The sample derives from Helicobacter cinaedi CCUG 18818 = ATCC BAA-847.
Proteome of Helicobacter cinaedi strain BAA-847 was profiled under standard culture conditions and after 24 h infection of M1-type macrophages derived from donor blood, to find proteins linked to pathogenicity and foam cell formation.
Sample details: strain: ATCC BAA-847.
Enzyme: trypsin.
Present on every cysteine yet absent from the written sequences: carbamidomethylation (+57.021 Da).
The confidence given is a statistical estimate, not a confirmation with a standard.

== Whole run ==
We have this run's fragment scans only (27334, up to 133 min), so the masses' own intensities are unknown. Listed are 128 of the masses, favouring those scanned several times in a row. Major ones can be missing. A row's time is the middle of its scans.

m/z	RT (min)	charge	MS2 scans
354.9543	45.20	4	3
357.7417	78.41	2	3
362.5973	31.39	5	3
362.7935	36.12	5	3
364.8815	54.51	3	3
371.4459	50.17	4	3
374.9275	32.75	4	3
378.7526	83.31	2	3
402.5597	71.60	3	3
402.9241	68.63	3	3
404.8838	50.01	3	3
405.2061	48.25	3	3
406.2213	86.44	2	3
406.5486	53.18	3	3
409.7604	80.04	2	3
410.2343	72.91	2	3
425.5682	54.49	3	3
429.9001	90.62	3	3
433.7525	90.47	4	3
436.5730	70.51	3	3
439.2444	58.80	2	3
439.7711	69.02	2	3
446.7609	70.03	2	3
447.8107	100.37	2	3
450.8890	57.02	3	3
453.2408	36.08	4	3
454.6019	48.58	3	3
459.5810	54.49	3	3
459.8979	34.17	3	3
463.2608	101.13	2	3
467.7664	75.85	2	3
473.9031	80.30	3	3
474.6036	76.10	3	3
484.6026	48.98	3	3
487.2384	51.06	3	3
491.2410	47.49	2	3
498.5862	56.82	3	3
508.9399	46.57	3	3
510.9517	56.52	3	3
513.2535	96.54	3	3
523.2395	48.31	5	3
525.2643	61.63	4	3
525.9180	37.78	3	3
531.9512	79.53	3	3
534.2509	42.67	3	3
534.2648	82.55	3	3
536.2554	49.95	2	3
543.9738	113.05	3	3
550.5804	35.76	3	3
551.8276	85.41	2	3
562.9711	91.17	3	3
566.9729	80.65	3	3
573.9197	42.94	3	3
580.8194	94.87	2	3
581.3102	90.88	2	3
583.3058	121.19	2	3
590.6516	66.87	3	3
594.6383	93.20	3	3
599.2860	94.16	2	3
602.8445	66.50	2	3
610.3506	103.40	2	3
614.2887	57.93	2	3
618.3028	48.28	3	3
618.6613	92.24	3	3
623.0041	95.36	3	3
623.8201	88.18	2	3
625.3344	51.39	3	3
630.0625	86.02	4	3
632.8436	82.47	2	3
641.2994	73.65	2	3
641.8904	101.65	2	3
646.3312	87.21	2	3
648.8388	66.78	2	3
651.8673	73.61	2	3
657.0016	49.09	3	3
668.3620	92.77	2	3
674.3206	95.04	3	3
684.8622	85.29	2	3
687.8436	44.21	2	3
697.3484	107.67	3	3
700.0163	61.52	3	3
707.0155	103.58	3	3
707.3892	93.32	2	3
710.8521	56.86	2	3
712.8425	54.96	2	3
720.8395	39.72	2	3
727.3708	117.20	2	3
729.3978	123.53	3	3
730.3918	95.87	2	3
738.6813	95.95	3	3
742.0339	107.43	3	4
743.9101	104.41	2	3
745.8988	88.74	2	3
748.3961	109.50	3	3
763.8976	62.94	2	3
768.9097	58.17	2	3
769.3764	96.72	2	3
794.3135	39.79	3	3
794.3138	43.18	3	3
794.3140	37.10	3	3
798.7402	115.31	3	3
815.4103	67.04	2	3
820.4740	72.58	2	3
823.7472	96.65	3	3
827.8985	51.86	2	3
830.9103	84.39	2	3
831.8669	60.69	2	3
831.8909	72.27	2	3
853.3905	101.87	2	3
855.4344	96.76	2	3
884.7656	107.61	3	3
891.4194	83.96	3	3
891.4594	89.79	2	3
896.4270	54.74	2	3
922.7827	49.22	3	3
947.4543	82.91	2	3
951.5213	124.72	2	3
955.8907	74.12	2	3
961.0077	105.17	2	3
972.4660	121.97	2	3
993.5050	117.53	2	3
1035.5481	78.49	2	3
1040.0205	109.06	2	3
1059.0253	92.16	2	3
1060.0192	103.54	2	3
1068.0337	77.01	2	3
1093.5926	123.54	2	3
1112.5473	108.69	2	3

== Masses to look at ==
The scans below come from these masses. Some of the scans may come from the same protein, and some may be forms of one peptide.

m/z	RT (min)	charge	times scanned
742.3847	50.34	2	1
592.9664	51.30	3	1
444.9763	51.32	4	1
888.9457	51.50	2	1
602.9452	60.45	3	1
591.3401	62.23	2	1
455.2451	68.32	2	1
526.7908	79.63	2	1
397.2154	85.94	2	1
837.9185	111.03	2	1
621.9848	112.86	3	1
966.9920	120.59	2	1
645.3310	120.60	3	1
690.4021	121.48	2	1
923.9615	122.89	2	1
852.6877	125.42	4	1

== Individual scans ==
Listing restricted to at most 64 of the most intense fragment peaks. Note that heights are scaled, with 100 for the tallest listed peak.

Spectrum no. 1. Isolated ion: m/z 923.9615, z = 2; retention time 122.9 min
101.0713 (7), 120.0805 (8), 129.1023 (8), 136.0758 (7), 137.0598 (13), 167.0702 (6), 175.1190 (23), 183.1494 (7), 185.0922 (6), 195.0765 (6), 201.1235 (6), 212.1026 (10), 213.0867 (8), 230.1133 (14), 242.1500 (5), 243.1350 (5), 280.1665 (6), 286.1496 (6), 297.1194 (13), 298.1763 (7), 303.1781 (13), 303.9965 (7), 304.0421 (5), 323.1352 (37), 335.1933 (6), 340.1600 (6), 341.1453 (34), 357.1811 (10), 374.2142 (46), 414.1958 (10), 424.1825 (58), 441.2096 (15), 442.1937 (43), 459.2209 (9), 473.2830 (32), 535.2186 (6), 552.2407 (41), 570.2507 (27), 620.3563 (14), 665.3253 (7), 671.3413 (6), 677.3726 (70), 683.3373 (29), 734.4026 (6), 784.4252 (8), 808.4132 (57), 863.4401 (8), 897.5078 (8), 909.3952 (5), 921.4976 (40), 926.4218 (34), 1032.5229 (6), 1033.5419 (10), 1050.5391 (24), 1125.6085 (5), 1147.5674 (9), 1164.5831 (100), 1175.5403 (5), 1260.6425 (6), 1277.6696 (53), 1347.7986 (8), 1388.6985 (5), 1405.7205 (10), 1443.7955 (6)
Fragment ions: 1164.58 y10; 677.37 y6; 424.18 b4-H2O; 808.41 y7; 1277.67 y11; 374.21 y3; 442.19 b4; 552.24 b5-H2O; 921.50 y8; 323.14 b3-H2O; 926.42 b8; 341.15 b3; 473.28 y4; 683.34 b6; 570.25 b5; 1050.54 y9; 175.12 y1; 620.36 y5; 230.11 internal TQ; 303.18 y2; 212.10 internal TQ-H2O; 1405.72 y12; 414.20 a4; 459.22 internal TQTQ; 213.09 b2; 120.08 imm(F); 101.07 imm(Q); 665.33 b6-H2O; 1260.64 y11-NH3; 286.15 y2-NH3; 1032.52 y9-H2O; 195.08 b2-H2O; 185.09 a2; 1388.70 y12-NH3; 243.14 internal EL; 909.40 b8-NH3; 242.15 internal QI
Putative IDs:
1. (pyro)-QTQTQINELMGFVAQR, probability 0.99

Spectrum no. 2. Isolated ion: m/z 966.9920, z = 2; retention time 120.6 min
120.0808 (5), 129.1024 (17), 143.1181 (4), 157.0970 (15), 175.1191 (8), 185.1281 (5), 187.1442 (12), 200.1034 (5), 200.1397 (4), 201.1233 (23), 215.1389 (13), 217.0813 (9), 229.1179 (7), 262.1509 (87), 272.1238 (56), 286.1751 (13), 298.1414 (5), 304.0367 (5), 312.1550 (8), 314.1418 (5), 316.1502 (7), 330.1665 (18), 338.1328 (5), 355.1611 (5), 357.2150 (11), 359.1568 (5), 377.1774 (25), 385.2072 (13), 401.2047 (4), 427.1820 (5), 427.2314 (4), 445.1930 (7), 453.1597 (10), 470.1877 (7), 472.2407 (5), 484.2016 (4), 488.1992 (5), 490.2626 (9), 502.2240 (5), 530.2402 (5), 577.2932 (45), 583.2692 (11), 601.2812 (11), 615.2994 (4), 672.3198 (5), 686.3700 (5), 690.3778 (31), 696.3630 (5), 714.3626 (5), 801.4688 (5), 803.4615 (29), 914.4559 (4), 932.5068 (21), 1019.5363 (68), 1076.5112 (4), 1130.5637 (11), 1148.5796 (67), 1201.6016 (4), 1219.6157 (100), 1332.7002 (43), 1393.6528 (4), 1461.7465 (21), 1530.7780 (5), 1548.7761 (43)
Fragment ions: 1219.62 y11; 262.15 y2; 1019.54 y9; 1148.58 y10; 272.12 b3; 577.29 y5; 1548.78 y14; 1332.70 y12; 690.38 y6; 803.46 y7; 377.18 y3; 201.12 internal IS; 1461.75 y13; 932.51 y8; 330.17 internal ISE; 129.10 a2; 157.10 b2; 385.21 b4; 601.28 b6; 583.27 b6-H2O; 1130.56 y10-H2O; 357.22 a4; 490.26 y4; 217.08 internal SE; 175.12 y1; 312.16 internal ISE-H2O; 316.15 internal DIS; 229.12 internal DI; 445.19 internal DISE; 298.14 internal DIS-H2O; 686.37 a7; 185.13 internal LA; 696.36 b7-H2O; 472.24 b5; 714.36 b7; 1201.60 y11-H2O; 401.20 internal SELA
Putative IDs:
1. GVDISELAESEILSIDSR, probability 0.99

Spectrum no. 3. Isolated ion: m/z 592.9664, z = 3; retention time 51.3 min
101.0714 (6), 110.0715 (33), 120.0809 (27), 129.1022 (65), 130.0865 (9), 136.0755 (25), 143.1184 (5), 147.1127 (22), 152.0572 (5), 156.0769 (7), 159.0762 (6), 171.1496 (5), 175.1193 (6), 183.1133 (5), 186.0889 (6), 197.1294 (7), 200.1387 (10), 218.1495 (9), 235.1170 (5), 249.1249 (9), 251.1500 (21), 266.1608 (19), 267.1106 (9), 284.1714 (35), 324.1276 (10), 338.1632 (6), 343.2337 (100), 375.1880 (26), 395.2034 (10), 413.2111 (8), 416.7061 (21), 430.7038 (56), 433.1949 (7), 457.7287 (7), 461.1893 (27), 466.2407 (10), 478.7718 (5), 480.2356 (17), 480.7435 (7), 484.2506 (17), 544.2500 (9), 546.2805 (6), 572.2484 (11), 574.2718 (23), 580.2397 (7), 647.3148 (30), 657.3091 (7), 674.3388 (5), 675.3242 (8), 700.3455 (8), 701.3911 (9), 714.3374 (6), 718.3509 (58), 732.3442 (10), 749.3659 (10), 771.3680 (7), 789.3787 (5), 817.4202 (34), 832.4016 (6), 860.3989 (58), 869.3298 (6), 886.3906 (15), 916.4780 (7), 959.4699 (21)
Fragment ions: 129.10 y1-H2O; 860.40 b8; 718.35 y6; 430.70 b8^2; 284.17 y2; 817.42 y7; 110.07 imm(H); 647.31 y5; 461.19 b4; 136.08 imm(Y); 574.27 b5; 147.11 y1; 251.15 internal HI; 959.47 b9; 266.16 y2-H2O; 484.25 y4; 480.24 b9^2; 732.34 b7; 324.13 b3; 466.24 y4-H2O; 395.20 y3-H2O; 130.09 y1-NH3; 267.11 internal EH; 700.35 y6-H2O; 413.21 y3; 675.32 b6; 433.19 a4; 657.31 b6-H2O; 832.40 a8; 159.08 a2; 714.34 b7-H2O; 186.09 internal GQ; 338.16 b6^2; 546.28 a5; 101.07 imm(Q)
Putative IDs:
1. DAHHITGQVVAYAEHK as its M+1 isotope, probability 0.99

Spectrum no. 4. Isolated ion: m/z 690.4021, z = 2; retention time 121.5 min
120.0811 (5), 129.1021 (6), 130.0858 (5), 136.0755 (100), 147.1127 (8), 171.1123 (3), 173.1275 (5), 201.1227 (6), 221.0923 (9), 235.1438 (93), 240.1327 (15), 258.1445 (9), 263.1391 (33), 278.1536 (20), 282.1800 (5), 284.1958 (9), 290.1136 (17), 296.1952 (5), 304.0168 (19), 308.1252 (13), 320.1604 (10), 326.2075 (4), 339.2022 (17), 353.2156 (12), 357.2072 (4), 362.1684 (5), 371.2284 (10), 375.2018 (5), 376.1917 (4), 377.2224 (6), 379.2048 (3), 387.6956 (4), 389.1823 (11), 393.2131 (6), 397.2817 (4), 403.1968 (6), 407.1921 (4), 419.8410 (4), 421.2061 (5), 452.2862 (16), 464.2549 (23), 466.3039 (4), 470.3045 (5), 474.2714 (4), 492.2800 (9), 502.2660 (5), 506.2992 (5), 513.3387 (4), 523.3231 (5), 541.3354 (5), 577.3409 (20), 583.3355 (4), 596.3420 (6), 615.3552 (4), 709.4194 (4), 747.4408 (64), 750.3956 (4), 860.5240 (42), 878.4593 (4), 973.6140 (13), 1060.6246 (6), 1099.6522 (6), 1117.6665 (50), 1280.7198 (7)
Fragment ions: 136.08 imm(Y); 235.14 a2; 747.44 y7; 1117.67 y11; 860.52 y8; 263.14 b2; 464.25 y4; 577.34 y5; 278.15 y2; 290.11 internal YGS-H2O; 240.13 internal GSL-H2O; 308.13 internal YGS; 973.61 y9; 389.18 b4-H2O; 371.23 internal GSLI; 320.16 b3; 284.20 internal LIG; 221.09 internal YG; 258.14 internal GSL; 147.11 y1; 1280.72 y12; 377.22 y3; 201.12 internal SL; 129.10 y1-H2O; 1099.65 y11-H2O; 502.27 b5-H2O; 173.13 internal SL-CO; 130.09 y1-NH3; 421.21 internal YGSL; 407.19 b4; 397.28 internal LIGL; 615.36 b6-H2O; 171.11 internal IG
Putative IDs:
1. VYGSLIGLLSVMK, probability 0.99

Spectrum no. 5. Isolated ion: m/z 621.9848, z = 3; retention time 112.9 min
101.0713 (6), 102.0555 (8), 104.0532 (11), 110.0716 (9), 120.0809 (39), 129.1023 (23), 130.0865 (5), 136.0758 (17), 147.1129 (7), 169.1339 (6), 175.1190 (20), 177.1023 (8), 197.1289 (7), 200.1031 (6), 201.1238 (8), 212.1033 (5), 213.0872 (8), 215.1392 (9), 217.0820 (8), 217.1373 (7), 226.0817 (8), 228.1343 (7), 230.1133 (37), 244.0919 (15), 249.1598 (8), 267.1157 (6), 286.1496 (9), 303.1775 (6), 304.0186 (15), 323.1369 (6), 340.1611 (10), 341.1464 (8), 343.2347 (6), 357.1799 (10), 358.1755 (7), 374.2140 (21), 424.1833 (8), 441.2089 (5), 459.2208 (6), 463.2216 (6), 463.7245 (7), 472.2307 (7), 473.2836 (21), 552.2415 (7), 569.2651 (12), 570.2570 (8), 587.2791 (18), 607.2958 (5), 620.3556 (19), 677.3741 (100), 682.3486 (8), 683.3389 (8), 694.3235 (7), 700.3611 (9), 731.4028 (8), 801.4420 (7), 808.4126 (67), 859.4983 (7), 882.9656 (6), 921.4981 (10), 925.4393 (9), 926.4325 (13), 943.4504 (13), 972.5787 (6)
Compared with scan 1, the neutral mass is about 17.02 Da heavier. Recurring here: that scan's y1, y2, y3, y4, y5, y6, y7 and y8. Shifted by that mass: that scan's b2 to 230.11, b3 to 358.18, b4 to 459.22, b5 to 587.28, b6 to 700.36.
Fragment ions: 677.37 y6; 808.41 y7; 120.08 imm(F); 230.11 b2; 473.28 y4; 374.21 y3; 175.12 y1; 620.36 y5; 587.28 b5; 244.09 internal NE; 943.45 b8; 569.27 b5-H2O; 104.05 imm(M); 921.50 y8; 357.18 internal INE; 340.16 b3-H2O; 700.36 b6; 286.15 y2-NH3; 925.44 b8-H2O; 570.26 b5-NH3; 682.35 b6-H2O; 213.09 b2-NH3; 102.06 imm(E); 341.15 b3-NH3; 683.34 b6-NH3; 226.08 internal NE-H2O; 228.13 internal IN; 358.18 b3; 303.18 y2; 101.07 a1; 200.10 internal AQ; 459.22 b4; 212.10 b2-H2O; 441.21 b4-H2O
Putative IDs:
1. QTQTQINELMGFVAQR, probability 0.99

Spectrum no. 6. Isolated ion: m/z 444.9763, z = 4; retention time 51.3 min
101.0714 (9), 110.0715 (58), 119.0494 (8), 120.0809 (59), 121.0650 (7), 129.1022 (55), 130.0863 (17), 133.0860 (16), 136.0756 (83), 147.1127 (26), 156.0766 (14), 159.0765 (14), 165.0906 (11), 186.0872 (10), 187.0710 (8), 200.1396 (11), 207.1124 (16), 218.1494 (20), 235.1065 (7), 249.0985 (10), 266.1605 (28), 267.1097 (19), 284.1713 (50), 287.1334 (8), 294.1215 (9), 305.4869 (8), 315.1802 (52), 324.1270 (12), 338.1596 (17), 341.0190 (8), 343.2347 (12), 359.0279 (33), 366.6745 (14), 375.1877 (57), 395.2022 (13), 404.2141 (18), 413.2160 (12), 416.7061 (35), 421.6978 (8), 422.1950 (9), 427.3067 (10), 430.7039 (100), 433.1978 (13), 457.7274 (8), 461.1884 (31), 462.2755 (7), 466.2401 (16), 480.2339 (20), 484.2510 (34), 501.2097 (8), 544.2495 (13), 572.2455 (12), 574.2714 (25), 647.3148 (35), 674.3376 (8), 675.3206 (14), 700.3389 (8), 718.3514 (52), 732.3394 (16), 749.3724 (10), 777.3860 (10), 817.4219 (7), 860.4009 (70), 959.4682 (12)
Fragment ions: 430.70 b8^2; 136.08 imm(Y); 860.40 b8; 110.07 imm(H); 129.10 y1-H2O; 718.35 y6; 284.17 y2; 647.31 y5; 484.25 y4; 461.19 b4; 266.16 y2-H2O; 147.11 y1; 574.27 b5; 480.23 b9^2; 267.11 internal EH; 130.09 y1-NH3; 338.16 b6^2; 207.11 y3^2; 732.34 b7; 466.24 y4-H2O; 675.32 b6; 366.67 b7^2; 159.08 a2; 395.20 y3-H2O; 959.47 b9; 324.13 b3; 413.22 y3; 186.09 internal GQ; 249.10 internal EH-H2O; 422.20 b8-NH3^2; 101.07 imm(Q); 287.13 internal TGQ; 501.21 internal YAEH; 421.70 b8-H2O^2; 187.07 b2; 700.34 y6-H2O; 817.42 y7; 235.11 internal AY
Putative IDs:
1. DAHHITGQVVAYAEHK as its M+1 isotope, probability 0.99

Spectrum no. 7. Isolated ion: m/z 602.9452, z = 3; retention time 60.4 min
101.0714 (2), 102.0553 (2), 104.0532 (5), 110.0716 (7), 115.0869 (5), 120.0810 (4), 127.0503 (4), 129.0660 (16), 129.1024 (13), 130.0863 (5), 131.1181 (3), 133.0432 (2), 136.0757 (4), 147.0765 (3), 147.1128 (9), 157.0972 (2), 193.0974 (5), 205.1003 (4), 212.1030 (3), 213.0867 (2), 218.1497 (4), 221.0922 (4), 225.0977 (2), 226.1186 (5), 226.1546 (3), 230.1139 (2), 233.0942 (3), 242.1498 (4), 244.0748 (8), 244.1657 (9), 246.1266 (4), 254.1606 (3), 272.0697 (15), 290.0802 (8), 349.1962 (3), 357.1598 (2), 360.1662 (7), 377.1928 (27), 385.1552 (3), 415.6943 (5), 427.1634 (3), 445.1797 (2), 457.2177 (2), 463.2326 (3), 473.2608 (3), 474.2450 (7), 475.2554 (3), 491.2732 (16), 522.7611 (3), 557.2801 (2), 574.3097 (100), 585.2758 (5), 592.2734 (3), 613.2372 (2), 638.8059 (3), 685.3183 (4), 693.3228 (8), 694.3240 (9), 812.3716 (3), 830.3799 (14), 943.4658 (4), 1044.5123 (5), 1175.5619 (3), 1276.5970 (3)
Fragment ions: 272.07 b2-H2O; 830.38 y7; 129.10 y1-H2O; 694.32 y12-NH3^2; 147.11 y1; 693.32 y6; 290.08 b2; 110.07 imm(H); 104.05 imm(M); 1044.51 y9; 130.09 y1-NH3; 415.69 y7^2; 218.15 y2; 943.47 y8; 638.81 y11^2; 592.27 y5; 522.76 y9^2; 1276.60 y11; 1175.56 y10; 463.23 y4; 385.16 b3-H2O; 812.37 y7-H2O; 133.04 imm(C(cam)); 102.06 a1; 101.07 imm(Q)
Putative IDs:
1. ECIQTMTIHTENMAK, probability 0.99

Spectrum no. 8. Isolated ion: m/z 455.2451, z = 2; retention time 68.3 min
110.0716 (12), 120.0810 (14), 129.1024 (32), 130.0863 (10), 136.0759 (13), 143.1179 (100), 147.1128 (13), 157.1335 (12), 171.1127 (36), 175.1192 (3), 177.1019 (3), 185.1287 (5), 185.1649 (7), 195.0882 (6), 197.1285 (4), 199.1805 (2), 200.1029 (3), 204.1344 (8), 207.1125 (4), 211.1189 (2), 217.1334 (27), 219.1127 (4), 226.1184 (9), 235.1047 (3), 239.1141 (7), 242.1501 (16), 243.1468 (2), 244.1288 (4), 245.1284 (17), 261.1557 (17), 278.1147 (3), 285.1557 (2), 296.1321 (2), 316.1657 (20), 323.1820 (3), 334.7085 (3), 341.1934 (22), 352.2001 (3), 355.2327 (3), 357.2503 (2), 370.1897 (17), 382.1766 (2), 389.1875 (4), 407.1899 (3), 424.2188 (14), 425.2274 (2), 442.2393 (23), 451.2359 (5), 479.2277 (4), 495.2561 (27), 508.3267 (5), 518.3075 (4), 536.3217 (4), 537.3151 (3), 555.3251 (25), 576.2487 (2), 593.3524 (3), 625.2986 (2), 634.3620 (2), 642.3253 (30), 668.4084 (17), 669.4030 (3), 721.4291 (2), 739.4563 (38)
Fragment ions: 143.12 a2; 171.11 b2; 129.10 y1-H2O; 642.33 y5; 217.13 internal PF-CO; 495.26 y4; 316.17 internal PFA; 245.13 internal PF; 370.19 y6^2; 261.16 y2; 120.08 imm(F); 424.22 y3; 136.08 imm(Y); 147.11 y1; 130.09 y1-NH3; 244.13 y2-NH3; 219.11 internal FA; 479.23 internal PFAY; 407.19 y3-NH3; 278.11 internal YN; 625.30 y5-NH3; 243.15 y2-H2O; 382.18 internal FAY
Putative IDs:
1. GLPFAYNK, probability 0.99

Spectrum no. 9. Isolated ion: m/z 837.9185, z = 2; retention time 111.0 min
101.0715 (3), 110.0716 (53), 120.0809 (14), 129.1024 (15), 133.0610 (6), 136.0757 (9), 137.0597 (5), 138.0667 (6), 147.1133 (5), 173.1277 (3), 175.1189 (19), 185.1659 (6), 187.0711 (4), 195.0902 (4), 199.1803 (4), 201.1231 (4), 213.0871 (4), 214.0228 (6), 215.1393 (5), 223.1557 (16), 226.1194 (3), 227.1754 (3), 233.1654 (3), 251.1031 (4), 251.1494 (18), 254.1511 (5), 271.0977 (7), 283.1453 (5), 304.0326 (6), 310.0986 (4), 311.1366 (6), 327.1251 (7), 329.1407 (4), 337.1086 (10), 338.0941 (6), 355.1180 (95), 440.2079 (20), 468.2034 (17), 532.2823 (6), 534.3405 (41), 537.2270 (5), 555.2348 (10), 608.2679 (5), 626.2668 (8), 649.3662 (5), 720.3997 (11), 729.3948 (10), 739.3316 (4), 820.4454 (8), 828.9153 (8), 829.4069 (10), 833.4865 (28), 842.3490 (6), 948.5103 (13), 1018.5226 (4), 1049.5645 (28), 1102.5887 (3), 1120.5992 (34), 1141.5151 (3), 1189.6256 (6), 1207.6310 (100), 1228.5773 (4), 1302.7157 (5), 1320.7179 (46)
Fragment ions: 1207.63 y11; 355.12 b3; 110.07 imm(H); 1320.72 y12; 534.34 y4; 1120.60 y10; 833.49 y7; 1049.56 y9; 440.21 a4; 175.12 y1; 251.15 internal HL; 468.20 b4; 223.16 internal HL-CO; 120.08 imm(F); 948.51 y8; 720.40 y6; 337.11 b3-H2O; 555.23 b5; 829.41 precursor-NH3^2; 729.39 y13^2; 828.92 precursor-H2O^2; 626.27 b6; 327.13 a3; 1189.63 y11-H2O; 842.35 b8; 608.27 b6-H2O; 537.23 b5-H2O; 649.37 y5; 1302.72 y12-H2O; 187.07 internal AD; 201.12 internal LS; 1102.59 y10-H2O; 173.13 internal LS-CO
Putative IDs:
1. CGHLSATDLADFLVR, probability 0.99

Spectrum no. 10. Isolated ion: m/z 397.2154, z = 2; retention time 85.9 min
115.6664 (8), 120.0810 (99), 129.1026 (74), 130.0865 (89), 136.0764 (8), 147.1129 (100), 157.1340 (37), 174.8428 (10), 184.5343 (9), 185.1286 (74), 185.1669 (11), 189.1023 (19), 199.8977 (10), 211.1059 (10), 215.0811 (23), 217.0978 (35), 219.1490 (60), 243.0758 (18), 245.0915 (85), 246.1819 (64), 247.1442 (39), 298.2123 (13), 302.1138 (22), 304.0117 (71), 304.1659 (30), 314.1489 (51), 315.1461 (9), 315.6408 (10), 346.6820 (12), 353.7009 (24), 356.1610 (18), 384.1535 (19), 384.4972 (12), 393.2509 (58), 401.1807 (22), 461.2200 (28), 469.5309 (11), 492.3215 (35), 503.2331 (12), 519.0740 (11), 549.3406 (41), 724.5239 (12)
Fragment ions: no assignments
Putative IDs: unassigned

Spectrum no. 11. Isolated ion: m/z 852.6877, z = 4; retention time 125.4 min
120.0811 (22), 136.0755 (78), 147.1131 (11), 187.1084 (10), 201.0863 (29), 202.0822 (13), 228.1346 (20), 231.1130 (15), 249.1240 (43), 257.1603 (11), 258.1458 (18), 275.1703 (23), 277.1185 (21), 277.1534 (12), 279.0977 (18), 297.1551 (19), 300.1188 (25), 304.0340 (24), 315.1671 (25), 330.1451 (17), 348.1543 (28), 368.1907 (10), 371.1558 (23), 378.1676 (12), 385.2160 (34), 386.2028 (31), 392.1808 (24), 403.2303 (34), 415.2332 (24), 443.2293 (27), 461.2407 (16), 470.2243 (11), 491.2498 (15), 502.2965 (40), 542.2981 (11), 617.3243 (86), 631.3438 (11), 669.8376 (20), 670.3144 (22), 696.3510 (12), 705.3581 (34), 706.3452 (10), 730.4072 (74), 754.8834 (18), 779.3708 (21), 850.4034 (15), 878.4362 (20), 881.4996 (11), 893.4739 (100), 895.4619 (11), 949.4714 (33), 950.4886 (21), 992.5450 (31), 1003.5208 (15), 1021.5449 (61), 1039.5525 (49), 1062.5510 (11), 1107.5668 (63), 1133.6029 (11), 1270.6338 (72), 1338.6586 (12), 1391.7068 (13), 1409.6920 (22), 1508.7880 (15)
Fragment ions: no assignments
Putative IDs: not identified

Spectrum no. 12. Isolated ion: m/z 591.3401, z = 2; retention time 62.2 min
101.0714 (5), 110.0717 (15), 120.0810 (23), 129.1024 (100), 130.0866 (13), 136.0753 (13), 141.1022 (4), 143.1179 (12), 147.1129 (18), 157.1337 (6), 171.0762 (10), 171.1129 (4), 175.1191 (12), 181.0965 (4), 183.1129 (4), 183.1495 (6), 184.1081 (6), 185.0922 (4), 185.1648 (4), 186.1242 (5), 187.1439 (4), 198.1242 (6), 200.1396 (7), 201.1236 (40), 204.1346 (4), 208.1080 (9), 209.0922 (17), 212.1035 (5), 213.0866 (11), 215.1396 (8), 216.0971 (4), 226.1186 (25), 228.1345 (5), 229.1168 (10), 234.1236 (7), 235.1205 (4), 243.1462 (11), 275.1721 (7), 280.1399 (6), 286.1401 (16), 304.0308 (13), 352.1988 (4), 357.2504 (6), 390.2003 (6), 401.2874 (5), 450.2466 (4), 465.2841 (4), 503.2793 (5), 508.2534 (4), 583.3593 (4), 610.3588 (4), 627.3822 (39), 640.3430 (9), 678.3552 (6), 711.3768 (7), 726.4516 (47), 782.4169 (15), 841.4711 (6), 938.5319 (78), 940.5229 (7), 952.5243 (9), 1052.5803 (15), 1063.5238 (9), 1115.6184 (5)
Fragment ions: 938.53 y8; 726.45 y6; 627.38 y5; 226.12 b2-NH3; 1052.58 y9; 175.12 y1; 243.15 b2; 841.47 y7; 401.29 y3; 610.36 y5-NH3
Putative IDs:
1. KNPDVPELLR as its M+1 isotope, probability 0.99

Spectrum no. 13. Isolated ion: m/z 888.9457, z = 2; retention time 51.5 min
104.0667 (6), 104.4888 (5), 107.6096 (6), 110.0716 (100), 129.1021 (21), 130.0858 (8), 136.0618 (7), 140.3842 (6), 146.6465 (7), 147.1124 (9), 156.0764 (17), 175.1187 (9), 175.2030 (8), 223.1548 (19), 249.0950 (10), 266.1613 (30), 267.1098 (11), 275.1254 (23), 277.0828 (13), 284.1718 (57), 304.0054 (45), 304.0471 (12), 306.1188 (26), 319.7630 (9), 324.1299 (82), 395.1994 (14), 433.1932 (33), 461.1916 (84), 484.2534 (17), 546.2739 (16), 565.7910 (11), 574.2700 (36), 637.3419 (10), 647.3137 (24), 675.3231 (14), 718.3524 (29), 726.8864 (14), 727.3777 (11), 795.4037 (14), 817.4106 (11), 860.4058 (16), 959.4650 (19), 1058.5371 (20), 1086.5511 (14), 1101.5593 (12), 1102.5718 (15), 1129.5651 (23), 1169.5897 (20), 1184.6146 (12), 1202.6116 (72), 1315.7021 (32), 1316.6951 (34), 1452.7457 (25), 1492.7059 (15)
Fragment ions: 110.07 imm(H); 461.19 b4; 324.13 b3; 1202.61 y11; 284.17 y2; 574.27 b5; 1316.70 y12+i; 433.19 a4; 1315.70 y12; 266.16 y2-H2O; 718.35 y6; 306.12 b3-H2O; 1452.75 y13; 647.31 y5; 275.13 internal HH; 1129.57 b11; 129.10 y1-H2O; 1058.54 b10; 959.47 b9; 484.25 y4; 546.27 a5; 860.41 b8; 1102.57 y10+i; 1492.71 b14; 795.40 y14^2; 675.32 b6; 395.20 y3-H2O; 726.89 y13^2; 1101.56 y10; 1184.61 y11-H2O; 267.11 internal EH; 817.41 y7; 147.11 y1; 130.09 y1-NH3
Putative IDs:
1. DAHHITGQVVAYAEHK as its M+1 isotope, probability 0.99

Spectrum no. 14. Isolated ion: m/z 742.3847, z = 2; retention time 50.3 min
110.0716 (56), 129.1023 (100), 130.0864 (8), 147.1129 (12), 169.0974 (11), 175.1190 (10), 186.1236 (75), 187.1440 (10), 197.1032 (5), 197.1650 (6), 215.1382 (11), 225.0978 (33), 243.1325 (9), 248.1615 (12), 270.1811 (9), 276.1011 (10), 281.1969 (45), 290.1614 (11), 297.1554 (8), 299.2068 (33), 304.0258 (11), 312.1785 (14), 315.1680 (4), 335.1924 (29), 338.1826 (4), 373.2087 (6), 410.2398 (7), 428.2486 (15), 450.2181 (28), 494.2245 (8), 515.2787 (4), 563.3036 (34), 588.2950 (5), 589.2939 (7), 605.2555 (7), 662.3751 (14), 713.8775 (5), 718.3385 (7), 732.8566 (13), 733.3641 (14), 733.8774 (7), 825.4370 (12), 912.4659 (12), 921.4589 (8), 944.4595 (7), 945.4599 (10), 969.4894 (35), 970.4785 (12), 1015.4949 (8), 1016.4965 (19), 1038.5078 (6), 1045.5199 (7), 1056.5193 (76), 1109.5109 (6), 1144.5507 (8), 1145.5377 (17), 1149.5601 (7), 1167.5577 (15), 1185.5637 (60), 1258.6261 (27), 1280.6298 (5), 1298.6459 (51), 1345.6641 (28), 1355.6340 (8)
Fragment ions: no assignments
Putative IDs: no reliable match

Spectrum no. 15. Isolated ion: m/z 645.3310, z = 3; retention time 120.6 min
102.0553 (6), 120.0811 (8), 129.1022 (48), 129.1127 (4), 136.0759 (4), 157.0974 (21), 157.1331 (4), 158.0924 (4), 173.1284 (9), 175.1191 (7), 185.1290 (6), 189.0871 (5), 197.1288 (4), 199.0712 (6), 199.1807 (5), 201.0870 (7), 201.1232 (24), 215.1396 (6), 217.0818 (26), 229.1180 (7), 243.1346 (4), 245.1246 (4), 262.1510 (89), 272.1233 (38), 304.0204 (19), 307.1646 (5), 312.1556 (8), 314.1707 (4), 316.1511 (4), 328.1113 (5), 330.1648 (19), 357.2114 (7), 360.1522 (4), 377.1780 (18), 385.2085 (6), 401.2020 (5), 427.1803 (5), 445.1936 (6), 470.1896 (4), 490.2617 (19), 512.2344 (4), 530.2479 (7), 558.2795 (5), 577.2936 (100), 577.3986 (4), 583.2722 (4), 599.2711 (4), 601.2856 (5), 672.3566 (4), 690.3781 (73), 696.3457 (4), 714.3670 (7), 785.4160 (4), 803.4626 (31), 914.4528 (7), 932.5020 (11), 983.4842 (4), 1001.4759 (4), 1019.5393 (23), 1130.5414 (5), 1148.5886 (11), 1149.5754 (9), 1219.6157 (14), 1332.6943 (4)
Fragment ions: 577.29 y5; 262.15 y2; 690.38 y6; 129.10 a2; 272.12 b3; 803.46 y7; 217.08 internal SE; 201.12 internal IS; 1019.54 y9; 157.10 b2; 490.26 y4; 330.16 internal ISE; 377.18 y3; 1219.62 y11; 932.50 y8; 1148.59 y10; 173.13 internal IS-CO; 312.16 internal ISE-H2O; 175.12 y1; 201.09 internal AE; 229.12 internal DI; 714.37 b7; 914.45 b9; 357.21 a4; 102.06 imm(E); 385.21 b4; 199.07 internal SE-H2O; 445.19 internal DISE; 185.13 internal LA; 215.14 internal EL-CO; 189.09 internal SE-CO; 401.20 internal SELA; 601.29 b6; 243.13 internal EL; 1332.69 y12; 316.15 internal DIS; 314.17 internal ELA; 245.12 y2-NH3; 360.15 y3-NH3; 583.27 b6-H2O; 129.11 imm(R); 1001.48 b10; 158.09 y1-NH3; 157.13 internal LA-CO
Putative IDs:
1. GVDISELAESEILSIDSR as its M+1 isotope, probability 0.99

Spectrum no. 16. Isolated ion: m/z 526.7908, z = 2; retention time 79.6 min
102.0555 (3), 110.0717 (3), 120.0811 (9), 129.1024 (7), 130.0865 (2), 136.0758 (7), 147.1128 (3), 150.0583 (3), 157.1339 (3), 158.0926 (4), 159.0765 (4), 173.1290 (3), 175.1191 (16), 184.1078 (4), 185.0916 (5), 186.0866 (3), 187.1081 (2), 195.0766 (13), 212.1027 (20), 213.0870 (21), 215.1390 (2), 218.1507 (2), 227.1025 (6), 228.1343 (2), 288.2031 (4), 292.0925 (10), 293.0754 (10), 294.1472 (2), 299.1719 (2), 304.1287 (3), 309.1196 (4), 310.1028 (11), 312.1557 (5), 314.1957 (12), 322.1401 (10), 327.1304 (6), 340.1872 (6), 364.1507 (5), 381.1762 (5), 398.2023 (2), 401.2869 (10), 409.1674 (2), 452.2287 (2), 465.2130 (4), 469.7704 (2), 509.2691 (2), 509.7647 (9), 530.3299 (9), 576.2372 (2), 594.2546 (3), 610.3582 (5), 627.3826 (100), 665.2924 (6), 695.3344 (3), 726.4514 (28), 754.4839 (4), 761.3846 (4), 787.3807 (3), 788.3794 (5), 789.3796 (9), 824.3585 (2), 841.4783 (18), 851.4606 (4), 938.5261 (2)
Fragment ions: 627.38 y5; 726.45 y6; 213.09 internal PD; 212.10 b2; 841.48 y7; 175.12 y1; 195.08 b2-NH3; 314.20 y5^2; 310.10 b3-NH3; 401.29 y3; 530.33 y4; 327.13 b3; 340.19 internal PEL; 227.10 internal PE; 185.09 internal PD-CO; 312.16 internal PDV; 610.36 y5-NH3; 288.20 y2; 309.12 b3-H2O; 158.09 y1-NH3; 184.11 a2; 102.06 imm(E); 409.17 b4-NH3; 938.53 y8; 469.77 y8^2
Putative IDs:
1. NPDVPELLR, probability 0.99

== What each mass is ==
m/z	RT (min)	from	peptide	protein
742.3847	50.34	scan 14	unlabelled	-
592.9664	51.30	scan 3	DAHHITGQVVAYAEHK as its M+1 isotope	argH
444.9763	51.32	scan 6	DAHHITGQVVAYAEHK as its M+1 isotope	argH
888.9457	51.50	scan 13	DAHHITGQVVAYAEHK as its M+1 isotope	argH
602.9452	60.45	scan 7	ECIQTMTIHTENMAK	argH
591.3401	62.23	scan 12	KNPDVPELLR as its M+1 isotope	argH
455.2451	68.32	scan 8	GLPFAYNK	argH
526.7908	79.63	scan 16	NPDVPELLR	argH
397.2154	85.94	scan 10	unlabelled	-
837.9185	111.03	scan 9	CGHLSATDLADFLVR	argH
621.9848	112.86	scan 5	QTQTQINELMGFVAQR	argH
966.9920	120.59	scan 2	GVDISELAESEILSIDSR	argH
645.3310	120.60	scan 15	GVDISELAESEILSIDSR as its M+1 isotope	argH
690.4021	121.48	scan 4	VYGSLIGLLSVMK	argH
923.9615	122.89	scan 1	(pyro)-QTQTQINELMGFVAQR	argH
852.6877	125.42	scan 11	unlabelled	-

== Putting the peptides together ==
- Scans 1, 2, 3, 4, 5, 6, 7, 8, 9, 12, 13, 15 and 16: 9 peptides of Argininosuccinate lyase (argH, A0ABN0BCI1). These scans cover residues 284-293, 299-319, 344-358, 362-376, 384-417 and 445-460 of its 466 residues.